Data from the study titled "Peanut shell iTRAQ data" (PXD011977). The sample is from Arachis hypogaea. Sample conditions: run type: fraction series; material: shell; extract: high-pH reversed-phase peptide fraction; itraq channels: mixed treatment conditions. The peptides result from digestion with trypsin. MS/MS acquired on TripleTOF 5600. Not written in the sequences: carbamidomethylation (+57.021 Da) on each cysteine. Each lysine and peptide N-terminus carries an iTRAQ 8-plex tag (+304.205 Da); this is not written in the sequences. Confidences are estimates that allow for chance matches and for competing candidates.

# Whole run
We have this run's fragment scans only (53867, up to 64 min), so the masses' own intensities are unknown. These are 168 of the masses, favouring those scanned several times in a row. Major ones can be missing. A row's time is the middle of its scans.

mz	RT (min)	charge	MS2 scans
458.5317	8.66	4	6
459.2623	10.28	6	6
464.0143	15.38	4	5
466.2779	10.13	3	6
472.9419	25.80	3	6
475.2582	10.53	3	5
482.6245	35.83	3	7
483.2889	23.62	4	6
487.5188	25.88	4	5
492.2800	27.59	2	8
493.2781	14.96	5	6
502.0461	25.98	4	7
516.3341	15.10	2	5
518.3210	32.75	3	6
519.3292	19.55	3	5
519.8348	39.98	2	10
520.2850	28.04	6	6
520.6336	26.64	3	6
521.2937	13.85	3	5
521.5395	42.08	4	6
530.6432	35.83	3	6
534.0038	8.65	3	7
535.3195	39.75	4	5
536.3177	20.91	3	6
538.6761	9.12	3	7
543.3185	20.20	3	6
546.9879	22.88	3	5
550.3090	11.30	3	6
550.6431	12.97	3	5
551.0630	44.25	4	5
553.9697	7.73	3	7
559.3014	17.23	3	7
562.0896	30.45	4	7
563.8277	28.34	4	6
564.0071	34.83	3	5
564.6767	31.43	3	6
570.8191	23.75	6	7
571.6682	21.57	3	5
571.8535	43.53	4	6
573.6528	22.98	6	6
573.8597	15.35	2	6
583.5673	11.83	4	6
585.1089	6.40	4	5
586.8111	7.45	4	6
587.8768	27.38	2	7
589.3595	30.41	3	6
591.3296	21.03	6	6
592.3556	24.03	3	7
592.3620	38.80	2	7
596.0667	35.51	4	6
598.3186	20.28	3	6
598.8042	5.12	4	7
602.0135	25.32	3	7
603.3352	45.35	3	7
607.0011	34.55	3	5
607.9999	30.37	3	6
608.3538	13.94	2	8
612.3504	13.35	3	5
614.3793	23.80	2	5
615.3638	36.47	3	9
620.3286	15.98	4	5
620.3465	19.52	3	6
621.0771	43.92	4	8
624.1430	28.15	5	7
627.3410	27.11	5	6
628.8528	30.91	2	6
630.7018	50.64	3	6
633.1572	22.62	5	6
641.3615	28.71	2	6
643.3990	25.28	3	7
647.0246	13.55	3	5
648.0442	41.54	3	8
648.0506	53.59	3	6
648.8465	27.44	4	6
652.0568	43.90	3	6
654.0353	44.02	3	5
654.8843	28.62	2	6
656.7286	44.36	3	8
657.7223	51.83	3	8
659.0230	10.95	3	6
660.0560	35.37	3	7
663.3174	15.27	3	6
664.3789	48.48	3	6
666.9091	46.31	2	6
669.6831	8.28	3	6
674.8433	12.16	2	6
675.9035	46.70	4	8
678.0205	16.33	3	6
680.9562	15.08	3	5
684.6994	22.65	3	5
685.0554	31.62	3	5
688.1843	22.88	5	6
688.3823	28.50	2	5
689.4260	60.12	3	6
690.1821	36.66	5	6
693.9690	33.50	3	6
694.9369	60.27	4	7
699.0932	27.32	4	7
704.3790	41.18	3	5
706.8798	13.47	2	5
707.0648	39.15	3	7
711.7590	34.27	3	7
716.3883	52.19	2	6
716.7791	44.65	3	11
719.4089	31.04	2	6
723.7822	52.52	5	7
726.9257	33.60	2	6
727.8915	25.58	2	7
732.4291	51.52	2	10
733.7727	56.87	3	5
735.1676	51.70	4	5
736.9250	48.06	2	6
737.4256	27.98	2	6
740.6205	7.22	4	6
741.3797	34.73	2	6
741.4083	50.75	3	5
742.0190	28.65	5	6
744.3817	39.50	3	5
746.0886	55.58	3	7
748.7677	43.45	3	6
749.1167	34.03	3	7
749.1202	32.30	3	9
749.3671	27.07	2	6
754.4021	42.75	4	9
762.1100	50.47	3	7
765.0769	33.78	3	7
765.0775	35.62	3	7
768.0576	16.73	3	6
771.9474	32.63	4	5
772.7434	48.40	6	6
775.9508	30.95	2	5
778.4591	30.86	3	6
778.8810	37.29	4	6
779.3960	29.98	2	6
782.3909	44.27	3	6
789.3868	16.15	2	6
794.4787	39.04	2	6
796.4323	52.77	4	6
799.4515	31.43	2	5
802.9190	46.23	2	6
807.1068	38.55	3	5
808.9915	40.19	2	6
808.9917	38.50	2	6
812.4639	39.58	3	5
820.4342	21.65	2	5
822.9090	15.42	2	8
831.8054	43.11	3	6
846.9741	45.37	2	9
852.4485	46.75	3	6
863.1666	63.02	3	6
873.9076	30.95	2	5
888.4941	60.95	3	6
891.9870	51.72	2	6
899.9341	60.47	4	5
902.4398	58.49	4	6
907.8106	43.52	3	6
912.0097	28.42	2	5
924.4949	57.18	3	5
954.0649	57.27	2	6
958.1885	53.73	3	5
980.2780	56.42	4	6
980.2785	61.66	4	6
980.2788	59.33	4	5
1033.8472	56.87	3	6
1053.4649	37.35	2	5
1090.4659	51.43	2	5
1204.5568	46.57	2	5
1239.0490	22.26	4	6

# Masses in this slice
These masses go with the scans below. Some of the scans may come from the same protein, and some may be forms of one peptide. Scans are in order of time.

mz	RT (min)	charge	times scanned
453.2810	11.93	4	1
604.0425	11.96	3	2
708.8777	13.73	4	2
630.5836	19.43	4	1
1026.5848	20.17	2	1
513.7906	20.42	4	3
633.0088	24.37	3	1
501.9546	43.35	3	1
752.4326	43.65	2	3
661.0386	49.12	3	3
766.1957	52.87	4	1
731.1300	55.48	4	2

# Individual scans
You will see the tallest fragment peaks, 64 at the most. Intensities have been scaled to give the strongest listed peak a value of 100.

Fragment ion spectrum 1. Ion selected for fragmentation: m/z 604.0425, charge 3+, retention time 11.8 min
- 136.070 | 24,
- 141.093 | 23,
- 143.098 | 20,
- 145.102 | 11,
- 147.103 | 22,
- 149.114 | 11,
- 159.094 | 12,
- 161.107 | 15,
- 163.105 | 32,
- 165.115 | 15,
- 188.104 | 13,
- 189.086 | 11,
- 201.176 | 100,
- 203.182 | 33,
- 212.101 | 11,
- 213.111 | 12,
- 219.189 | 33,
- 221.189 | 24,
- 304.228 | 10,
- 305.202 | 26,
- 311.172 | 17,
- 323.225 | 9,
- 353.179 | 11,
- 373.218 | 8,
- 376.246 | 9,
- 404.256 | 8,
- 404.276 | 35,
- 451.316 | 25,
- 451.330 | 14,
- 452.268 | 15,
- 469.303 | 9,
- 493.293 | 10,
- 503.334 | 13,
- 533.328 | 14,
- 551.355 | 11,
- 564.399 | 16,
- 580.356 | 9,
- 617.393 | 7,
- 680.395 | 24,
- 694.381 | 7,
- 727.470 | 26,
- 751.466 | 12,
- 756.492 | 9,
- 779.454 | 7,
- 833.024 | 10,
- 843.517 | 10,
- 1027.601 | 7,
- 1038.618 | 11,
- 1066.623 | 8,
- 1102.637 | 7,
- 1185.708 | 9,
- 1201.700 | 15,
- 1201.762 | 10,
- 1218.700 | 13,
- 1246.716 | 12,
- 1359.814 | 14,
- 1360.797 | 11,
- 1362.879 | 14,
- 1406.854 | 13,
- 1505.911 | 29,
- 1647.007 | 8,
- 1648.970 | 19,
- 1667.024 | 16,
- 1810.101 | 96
Ion assignments: y1 +K (451.316), y2 +I (564.399), y3 +Y (727.470), y9 (1406.854), b1 +V (404.276), b3 +VN (617.393), b8 (1246.716), b9 +I (1359.814), b9²⁺ (680.395), b7-NH3 (1066.623), b7-H2O²⁺ (533.328), prec (1810.101)
Top hit: VVNRPNVYIK
Estimated confidence: high

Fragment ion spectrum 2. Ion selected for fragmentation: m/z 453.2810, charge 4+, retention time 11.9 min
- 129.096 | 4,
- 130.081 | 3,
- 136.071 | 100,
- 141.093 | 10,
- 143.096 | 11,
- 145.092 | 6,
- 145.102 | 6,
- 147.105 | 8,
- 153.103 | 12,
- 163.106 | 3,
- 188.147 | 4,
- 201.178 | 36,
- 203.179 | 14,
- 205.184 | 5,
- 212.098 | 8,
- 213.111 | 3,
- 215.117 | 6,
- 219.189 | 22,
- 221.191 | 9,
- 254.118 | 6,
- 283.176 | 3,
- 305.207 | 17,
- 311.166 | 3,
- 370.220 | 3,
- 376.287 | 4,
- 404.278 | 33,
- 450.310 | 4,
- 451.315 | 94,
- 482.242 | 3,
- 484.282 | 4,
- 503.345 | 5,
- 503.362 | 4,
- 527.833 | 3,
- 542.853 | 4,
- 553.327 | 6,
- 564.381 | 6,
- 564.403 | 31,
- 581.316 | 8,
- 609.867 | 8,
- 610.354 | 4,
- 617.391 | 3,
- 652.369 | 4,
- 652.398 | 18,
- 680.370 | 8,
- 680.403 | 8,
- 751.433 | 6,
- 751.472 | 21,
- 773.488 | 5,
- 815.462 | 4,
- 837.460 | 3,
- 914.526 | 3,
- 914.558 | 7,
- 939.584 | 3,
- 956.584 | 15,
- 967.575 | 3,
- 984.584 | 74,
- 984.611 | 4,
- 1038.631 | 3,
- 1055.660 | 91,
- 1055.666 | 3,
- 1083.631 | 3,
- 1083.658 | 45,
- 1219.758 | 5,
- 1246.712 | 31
The same neutral mass as scan 1, in a different charge state and at about the same time. The peaks in common include scan 1's b1, b3, b8, b9²⁺, y1 and y2.
Ion assignments: y1 +K (451.315), y2 +I (564.403), b1 +V (404.278), b2 +V (503.345), b3 +N (617.391), b4 +R (773.488), b6 +PN (984.584), b7 +V (1083.658), b8 +Y (1246.712), b9²⁺ +I (680.403), b6-NH3²⁺ (484.282), a1 (376.287), a6 (956.584), a7 (1055.660), int. VNR (370.220), int. NRPN (482.242)
Top hit: VVNRPNVYIK
Estimated confidence: high

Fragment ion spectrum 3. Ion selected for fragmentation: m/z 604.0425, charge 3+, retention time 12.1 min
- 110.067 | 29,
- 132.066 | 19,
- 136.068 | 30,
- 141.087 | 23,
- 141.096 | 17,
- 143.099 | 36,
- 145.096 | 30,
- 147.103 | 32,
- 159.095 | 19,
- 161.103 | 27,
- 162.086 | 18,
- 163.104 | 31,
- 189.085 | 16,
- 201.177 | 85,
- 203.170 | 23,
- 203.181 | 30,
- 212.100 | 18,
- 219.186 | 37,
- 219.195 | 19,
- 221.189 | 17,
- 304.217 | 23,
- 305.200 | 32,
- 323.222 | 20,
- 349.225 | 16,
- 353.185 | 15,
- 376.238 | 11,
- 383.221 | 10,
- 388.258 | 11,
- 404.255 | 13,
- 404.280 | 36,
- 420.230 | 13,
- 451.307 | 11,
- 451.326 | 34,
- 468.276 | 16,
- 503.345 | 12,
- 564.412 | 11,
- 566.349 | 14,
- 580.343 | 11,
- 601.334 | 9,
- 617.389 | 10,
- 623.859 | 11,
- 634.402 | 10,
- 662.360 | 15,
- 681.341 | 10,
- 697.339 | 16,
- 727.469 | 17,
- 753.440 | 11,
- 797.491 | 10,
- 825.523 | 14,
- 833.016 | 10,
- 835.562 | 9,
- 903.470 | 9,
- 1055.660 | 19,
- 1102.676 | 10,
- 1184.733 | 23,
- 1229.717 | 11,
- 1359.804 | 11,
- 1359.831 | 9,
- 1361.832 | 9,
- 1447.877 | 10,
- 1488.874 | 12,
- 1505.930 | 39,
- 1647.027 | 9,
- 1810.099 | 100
Same precursor as scan 1 and at about the same time. Recurring here: that scan's b1, b3, b9, y1, y2 and y3.
Ion assignments: y1 +K (451.326), y2 +I (564.412), y3 +Y (727.469), b1 +V (404.280), b2 +V (503.345), b3 +N (617.389), b8²⁺ (623.859), b9 +I (1359.804), b8-NH3 (1229.717)
Top hit: VVNRPNVYIK
Estimated confidence: fairly high

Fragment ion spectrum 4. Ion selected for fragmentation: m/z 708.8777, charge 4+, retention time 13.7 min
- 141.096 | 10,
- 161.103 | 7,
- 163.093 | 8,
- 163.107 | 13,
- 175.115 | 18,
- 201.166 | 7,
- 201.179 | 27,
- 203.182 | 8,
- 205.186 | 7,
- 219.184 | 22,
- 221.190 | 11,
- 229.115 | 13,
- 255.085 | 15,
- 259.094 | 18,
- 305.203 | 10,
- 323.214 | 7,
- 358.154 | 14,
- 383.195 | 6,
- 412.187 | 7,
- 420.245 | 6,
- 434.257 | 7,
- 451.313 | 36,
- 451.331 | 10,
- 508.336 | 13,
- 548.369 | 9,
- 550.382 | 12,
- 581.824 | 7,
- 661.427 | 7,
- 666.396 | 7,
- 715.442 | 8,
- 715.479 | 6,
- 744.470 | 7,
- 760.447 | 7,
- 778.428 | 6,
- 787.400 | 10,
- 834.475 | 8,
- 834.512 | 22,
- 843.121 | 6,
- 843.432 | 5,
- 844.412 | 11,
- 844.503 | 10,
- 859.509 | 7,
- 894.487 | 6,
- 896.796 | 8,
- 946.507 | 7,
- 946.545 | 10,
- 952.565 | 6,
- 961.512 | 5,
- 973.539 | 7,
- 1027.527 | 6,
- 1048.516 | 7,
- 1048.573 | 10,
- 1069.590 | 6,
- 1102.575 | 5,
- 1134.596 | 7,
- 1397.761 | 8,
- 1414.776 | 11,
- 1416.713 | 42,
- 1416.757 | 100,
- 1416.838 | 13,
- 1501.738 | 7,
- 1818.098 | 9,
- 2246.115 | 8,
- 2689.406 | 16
Ion assignments: none
Top hit: no confident match

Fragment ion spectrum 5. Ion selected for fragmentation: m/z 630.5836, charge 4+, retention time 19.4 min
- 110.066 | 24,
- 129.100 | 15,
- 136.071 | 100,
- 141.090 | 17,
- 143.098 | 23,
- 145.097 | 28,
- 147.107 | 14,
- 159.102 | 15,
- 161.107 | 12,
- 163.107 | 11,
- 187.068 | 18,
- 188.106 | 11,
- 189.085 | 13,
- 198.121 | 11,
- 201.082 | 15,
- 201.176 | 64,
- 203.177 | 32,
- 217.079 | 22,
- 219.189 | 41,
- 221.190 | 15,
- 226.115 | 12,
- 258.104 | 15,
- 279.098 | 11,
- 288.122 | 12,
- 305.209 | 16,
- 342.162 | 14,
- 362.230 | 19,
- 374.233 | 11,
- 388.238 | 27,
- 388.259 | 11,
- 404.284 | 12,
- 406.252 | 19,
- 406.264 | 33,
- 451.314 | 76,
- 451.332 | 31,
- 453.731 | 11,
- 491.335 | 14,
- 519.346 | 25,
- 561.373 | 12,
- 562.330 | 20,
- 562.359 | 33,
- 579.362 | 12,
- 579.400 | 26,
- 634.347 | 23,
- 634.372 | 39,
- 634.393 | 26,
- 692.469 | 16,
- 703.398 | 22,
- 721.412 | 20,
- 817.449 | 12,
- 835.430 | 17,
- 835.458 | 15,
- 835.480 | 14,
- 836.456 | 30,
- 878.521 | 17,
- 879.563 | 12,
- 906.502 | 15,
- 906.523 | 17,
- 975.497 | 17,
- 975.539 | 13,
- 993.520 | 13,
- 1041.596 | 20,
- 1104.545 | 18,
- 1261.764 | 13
Ion assignments: y1 +K (451.314), y3 +LQ (692.469), y5 +N(+0.98)A (878.521), y6 +Y (1041.596), b1 +T (406.264), b2 +I (519.346), b3 +D (634.372), b4 +S (721.412), b5 +N (835.458), b6 +A (906.502), b7 +S (993.520), y2-H2O (561.373), y2-NH3 (562.359), y7-NH3²⁺ (562.330), b4-H2O (703.398), b5-H2O (817.449), b7-H2O (975.497), b8-H2O (1104.545), int. ASE (288.122)
Top hit: TIDSNASEAEGVYN(+0.98)ALQK
Estimated confidence: fairly high

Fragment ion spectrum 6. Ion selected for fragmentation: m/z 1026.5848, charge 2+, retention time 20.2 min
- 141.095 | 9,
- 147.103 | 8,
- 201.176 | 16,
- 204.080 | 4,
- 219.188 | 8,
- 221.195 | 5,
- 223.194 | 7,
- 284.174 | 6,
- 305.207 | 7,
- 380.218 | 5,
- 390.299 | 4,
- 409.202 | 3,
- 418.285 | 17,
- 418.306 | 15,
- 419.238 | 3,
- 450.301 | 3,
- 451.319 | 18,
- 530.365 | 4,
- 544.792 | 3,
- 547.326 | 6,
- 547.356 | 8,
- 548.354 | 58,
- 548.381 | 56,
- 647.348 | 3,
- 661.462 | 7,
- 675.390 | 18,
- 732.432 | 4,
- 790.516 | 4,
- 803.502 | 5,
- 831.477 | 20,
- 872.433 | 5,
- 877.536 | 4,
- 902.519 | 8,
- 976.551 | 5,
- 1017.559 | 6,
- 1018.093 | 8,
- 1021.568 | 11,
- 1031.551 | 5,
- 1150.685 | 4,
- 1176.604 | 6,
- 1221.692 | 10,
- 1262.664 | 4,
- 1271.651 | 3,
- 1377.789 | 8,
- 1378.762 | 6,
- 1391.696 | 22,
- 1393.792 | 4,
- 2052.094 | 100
Ion assignments: y1 +K (451.319), y2 +P (548.381), y3 +I (661.462), y5 +SE (877.536), y7 +GS (1021.568), b3 +IEQ (675.390), b4 +G (732.432), b5 +V (831.477), b6 +A (902.519), b7 +E (1031.551), b10 +GSS (1262.664), b11 +E (1391.696), y2-H2O (530.365), a1 (390.299), prec-H2O²⁺ (1017.559)
Top hit: IEQGVAEGSSEIPK
Estimated confidence: high

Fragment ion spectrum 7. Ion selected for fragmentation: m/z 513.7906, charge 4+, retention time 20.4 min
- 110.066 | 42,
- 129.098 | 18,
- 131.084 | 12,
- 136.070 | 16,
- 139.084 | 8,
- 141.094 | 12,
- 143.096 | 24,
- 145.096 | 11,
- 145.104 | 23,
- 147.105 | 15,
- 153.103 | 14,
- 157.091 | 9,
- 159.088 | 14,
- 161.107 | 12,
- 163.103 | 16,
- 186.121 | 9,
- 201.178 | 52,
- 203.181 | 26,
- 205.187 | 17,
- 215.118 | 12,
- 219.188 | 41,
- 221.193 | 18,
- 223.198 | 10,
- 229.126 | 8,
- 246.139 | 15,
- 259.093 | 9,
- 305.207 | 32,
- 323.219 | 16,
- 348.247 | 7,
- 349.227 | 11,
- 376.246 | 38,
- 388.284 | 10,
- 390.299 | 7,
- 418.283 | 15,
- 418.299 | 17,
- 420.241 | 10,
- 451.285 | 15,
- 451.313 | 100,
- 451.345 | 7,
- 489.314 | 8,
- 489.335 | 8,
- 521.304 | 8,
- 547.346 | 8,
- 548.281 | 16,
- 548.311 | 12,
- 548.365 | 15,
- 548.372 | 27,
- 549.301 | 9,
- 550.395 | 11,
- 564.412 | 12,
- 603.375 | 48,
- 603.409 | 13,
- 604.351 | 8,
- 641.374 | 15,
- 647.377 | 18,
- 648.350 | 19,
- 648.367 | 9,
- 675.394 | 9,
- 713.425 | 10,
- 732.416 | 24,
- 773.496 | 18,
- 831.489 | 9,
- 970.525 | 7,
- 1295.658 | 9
The same neutral mass as scan 6, in a different charge state and at about the same time. Shared peaks include that scan's b3, b4, b5, y1 and y2.
Ion assignments: y1 +K (451.313), y2 +P (548.372), b1 +I (418.299), b2 +E (547.346), b3 +Q (675.394), b4 +G (732.416), b5 +V (831.489), a1 (390.299)
Top hit: IEQGVAEGSSEIPK
Estimated confidence: high

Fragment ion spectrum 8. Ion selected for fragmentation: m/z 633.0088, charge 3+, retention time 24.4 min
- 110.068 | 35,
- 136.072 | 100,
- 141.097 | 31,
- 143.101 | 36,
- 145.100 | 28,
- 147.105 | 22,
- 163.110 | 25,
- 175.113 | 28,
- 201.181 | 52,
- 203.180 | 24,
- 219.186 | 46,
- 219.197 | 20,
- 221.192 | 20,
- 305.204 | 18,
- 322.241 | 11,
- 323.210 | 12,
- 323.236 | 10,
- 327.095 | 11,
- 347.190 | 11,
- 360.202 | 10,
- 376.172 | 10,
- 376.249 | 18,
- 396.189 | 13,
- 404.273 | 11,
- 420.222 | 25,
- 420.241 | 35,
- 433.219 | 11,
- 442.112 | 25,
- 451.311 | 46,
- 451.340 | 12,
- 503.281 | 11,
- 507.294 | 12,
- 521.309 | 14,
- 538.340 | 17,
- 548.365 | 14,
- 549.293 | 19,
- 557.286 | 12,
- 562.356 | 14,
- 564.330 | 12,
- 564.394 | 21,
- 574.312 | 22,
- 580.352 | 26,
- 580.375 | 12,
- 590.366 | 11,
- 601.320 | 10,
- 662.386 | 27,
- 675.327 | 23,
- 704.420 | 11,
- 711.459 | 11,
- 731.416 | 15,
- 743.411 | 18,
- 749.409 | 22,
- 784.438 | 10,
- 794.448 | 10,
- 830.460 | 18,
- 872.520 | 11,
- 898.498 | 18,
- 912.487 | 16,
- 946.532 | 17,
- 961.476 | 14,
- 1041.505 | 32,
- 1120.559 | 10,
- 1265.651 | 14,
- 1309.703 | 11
Ion assignments: y1 +K (451.311), y2 +E (580.352), y3 +Y (743.411), b1 +D (420.241), b2 +E (549.293), b4 +LS (749.409), b6 +YE (1041.505), y2-H2O (562.356)
Top hit: DELSYELYEK
Estimated confidence: high

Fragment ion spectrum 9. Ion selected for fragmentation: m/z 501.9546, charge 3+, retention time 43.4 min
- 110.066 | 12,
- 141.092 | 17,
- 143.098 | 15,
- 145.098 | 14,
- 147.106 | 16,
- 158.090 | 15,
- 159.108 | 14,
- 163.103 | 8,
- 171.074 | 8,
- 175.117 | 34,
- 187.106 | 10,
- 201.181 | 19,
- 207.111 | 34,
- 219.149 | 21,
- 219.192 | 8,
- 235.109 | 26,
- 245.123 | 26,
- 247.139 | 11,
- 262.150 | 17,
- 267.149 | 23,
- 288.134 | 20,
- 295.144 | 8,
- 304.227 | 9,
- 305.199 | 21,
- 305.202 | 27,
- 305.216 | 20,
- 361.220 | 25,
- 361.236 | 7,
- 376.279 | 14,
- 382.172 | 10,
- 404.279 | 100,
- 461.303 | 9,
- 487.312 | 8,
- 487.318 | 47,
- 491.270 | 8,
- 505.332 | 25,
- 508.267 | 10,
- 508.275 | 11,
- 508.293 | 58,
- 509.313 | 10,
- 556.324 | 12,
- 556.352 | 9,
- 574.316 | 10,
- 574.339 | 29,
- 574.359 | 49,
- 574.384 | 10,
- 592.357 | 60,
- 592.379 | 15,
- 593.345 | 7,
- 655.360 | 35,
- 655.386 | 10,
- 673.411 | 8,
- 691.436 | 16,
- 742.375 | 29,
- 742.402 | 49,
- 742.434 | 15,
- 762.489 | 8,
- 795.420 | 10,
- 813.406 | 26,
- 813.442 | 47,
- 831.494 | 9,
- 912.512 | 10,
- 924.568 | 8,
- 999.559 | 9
Ion assignments: y1 +R (175.117), y2 +S (262.150), y3 +V (361.220), y4 +F (508.293), y5 +F (655.360), y6 +S (742.402), y7 +A (813.442), y8 +V (912.512), b1 +V (404.279), b2 +T (505.332), b3 +S (592.357), b4 +V (691.436), y1-NH3 (158.090), y2-NH3 (245.123), y4-NH3 (491.270), y7-H2O (795.420), b2-H2O (487.318), b3-H2O (574.359), b4-H2O (673.411), b6-H2O (831.494), a1 (376.279), int. SF (235.109), int. FF-CO (267.149), int. FF (295.144), intact tag (305.216)
Top hit: VTSVASFFVSR
Estimated confidence: high

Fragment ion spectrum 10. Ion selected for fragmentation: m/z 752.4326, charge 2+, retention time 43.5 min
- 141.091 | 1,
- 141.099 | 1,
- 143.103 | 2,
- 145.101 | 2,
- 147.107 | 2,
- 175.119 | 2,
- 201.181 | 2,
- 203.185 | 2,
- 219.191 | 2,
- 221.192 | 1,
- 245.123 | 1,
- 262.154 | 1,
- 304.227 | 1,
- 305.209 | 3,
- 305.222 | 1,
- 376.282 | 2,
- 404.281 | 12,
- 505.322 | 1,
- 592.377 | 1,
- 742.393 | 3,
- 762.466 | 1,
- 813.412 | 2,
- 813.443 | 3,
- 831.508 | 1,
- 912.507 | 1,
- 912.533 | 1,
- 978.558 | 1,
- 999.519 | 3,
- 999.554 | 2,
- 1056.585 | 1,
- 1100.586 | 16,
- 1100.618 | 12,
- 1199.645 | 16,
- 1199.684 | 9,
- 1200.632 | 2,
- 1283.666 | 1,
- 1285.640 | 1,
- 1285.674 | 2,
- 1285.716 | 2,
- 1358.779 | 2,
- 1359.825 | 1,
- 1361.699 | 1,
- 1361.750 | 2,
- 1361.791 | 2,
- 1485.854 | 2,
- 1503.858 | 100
Same neutral mass as scan 9, at another charge and at about the same time. Recurring here: scan 9's b1, b2, y1, y2, y6 and y8.
Ion assignments: y1 +R (175.119), y2 +S (262.154), y6 (742.393), y7 +A (813.412), y8 +V (912.507), y9 +S (999.519), y10 +T (1100.586), b1 +V (404.281), b2 +T (505.322), b5 +SVA (762.466), y2-NH3 (245.123), b7-H2O (978.558), a1 (376.282)
Top hit: VTSVASFFVSR
Estimated confidence: high

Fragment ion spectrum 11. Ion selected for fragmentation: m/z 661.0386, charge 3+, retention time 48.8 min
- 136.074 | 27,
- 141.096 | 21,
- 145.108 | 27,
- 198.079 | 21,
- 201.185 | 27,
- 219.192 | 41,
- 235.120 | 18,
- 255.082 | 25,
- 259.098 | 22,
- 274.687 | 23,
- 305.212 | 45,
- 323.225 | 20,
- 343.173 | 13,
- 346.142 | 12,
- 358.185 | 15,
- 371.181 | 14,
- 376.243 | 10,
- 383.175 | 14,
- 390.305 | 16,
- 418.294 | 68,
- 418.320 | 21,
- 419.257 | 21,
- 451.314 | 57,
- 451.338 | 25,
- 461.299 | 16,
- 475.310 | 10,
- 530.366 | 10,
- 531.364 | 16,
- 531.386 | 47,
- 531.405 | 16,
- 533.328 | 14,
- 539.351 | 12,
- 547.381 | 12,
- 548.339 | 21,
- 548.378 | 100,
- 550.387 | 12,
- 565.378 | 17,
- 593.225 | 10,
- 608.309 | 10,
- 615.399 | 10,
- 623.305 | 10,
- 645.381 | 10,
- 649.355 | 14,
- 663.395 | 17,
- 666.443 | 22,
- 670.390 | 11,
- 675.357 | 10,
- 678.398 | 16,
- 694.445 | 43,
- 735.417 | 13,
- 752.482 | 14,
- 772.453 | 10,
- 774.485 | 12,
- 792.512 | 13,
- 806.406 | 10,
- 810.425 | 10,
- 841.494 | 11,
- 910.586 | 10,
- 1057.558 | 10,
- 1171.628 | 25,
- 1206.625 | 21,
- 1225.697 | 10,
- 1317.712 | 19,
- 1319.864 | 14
Ion assignments: y1 +K (451.314), y2 +P (548.378), y2²⁺ (274.687), y3 +D (663.395), b1 +L (418.294), b2 +L (531.386), b3 +Y (694.445), b7 (1171.628), y3-H2O (645.381), a1 (390.305), a3 (666.443), Y immonium (136.074), intact tag (305.212)
Top hit: LLYFSENFDPK
Estimated confidence: high

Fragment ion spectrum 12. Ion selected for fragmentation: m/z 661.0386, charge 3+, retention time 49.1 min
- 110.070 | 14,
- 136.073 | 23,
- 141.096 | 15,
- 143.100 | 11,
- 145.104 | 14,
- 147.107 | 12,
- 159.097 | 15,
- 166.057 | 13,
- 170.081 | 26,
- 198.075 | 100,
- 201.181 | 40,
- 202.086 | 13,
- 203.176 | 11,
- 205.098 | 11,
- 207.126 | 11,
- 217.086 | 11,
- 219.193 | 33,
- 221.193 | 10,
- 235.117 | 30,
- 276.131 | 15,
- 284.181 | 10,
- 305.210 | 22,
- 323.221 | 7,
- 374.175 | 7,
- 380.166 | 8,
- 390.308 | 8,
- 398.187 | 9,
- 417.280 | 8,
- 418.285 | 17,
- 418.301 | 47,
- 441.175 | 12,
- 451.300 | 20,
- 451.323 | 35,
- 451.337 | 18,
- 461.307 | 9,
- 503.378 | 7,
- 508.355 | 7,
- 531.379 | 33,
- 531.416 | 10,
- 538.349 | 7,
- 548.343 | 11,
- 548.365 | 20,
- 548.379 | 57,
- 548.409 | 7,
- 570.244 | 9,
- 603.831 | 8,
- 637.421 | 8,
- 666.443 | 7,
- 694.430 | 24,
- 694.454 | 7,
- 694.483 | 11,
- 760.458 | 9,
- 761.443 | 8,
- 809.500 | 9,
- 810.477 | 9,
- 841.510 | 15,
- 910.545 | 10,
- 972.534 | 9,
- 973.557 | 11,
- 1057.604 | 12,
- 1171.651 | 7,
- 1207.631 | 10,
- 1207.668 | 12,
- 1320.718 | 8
The same precursor as scan 11 and at about the same time. Recurring here: that scan's b1, b2, b3, b7, y1 and y2.
Ion assignments: y1 +K (451.323), y2 +P (548.365), y4 +FD (810.477), b1 +L (418.301), b2 +L (531.379), b3 +Y (694.454), b4 +F (841.510), b6 +SE (1057.604), b7 +N (1171.651), b5-H2O (910.545), a1 (390.308), a2 (503.378), a3 (666.443), Y immonium (136.073)
Top hit: LLYFSENFDPK
Estimated confidence: high

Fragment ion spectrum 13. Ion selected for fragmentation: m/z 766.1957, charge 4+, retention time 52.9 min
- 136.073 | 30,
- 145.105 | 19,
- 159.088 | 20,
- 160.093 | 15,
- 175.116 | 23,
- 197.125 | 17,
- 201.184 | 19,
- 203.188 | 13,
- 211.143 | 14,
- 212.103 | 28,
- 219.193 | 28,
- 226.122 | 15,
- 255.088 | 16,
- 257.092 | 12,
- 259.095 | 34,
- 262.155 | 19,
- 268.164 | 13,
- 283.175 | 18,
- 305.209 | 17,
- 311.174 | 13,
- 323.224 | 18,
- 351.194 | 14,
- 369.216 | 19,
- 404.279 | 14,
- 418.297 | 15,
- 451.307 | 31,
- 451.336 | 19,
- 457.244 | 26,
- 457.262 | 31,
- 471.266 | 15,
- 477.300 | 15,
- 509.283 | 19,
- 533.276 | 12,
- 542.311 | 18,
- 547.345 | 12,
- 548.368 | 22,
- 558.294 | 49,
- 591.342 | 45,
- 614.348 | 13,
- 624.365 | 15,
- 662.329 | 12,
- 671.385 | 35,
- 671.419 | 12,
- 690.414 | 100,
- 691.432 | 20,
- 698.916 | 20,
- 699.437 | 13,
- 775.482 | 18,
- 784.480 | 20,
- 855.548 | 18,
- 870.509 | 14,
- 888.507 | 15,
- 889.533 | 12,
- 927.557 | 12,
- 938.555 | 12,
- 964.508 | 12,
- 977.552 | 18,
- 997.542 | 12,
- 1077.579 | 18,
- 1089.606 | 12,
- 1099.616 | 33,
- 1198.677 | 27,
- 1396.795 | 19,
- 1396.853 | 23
Ion assignments: y1 +R (175.116), y4 +PQG (457.244), y5 +T (558.294), y6 +L (671.385), y7 +L (784.480), y10 +YAA (1089.606), y13 +PPL (1396.795), b2 +TA (477.300), b3 +N (591.342), b4 +V (690.414), b6 +PT (888.507), b8 +PN (1099.616), b9 +V (1198.677), b6-H2O (870.509), int. PVA (268.164), int. NVP (311.174), int. PVAT (369.216), Y immonium (136.073)
Top hit: TANVPTPNVPVATVPPLYAALLTPQGR
Estimated confidence: high

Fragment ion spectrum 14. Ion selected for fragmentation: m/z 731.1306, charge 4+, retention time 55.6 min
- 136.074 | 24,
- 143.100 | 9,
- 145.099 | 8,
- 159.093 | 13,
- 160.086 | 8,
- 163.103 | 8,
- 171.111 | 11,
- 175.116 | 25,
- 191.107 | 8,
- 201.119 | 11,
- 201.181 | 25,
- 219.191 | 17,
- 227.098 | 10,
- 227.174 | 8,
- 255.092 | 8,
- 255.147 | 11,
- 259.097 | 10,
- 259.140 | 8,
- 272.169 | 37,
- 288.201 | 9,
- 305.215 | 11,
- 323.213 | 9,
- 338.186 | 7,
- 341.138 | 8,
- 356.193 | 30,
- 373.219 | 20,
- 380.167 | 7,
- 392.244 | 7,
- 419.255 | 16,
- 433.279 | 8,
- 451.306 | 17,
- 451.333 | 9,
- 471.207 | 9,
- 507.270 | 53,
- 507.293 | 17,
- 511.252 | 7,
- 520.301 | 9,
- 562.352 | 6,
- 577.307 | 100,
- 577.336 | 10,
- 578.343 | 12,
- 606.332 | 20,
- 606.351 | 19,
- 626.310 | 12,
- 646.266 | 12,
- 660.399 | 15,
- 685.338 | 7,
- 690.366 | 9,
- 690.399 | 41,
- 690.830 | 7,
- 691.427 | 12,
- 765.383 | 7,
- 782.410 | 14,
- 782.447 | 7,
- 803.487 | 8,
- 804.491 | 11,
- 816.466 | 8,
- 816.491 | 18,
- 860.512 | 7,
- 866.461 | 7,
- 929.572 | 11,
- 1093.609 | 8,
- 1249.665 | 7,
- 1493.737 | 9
Ion assignments: y1 +R (175.116), b1 +S (392.244), b2 +D (507.270), b3 +V (606.332), b5 +PI (816.466), b6 +I (929.572), a3 (578.343)
Top hit: SDVPIIEPEMPNGANGLIFGFPM(+15.99)R
Estimated confidence: low
Could also be: SDVPIIEPEM(+15.99)PNGANGLIFGFPMR [very low]; SANISGWHSKNYADDHELIR [very low]

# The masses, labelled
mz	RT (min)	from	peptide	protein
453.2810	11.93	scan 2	VVNRPNVYIK	Uncharacterized protein (A0A445D9V9)
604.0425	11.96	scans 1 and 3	VVNRPNVYIK	Uncharacterized protein (A0A445D9V9)
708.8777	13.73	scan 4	no label	-
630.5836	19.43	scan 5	TIDSNASEAEGVYN(+0.98)ALQK	Uncharacterized protein (A0A445D9V9)
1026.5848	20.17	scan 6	IEQGVAEGSSEIPK	CAF17 C-terminal domain-containing protein (A0A444Z8X5)
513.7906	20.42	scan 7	IEQGVAEGSSEIPK	CAF17 C-terminal domain-containing protein (A0A444Z8X5)
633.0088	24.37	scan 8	DELSYELYEK	Exocyst complex component SEC5 (A0A444XT48)
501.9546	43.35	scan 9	VTSVASFFVSR	Uncharacterized protein (A0A445D9V9)
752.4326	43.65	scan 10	VTSVASFFVSR	Uncharacterized protein (A0A445D9V9)
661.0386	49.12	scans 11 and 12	LLYFSENFDPK	Exocyst complex component SEC5 (A0A444XT48)
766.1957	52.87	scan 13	TANVPTPNVPVATVPPLYAALLTPQGR	CAF17 C-terminal domain-containing protein (A0A444Z8X5)
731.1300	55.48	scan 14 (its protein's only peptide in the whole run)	SDVPIIEPEMPNGANGLIFGFPM(+15.99)R (only a guess)	NAD(P)H dehydrogenase (quinone) (A0A444YCM5), if the peptide is right (rests on one peptide)

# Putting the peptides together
- Scans 1, 2, 3, 5, 9 and 10: 3 peptides of Uncharacterized protein (Ahy_A04g017076, A0A445D9V9). These scans cover residues 199-208, 262-272 and 377-394 of its 436 residues.
- Scans 6, 7 and 13: 2 peptides of CAF17 C-terminal domain-containing protein (Ahy_B05g079077, A0A444Z8X5). These scans cover residues 80-106 and 262-275 of its 408 residues.
- Scans 8, 11 and 12: 2 peptides of Exocyst complex component SEC5 (Ahy_B09g099205, A0A444XT48). These scans cover residues 206-216 and 788-797 of its 1030 residues.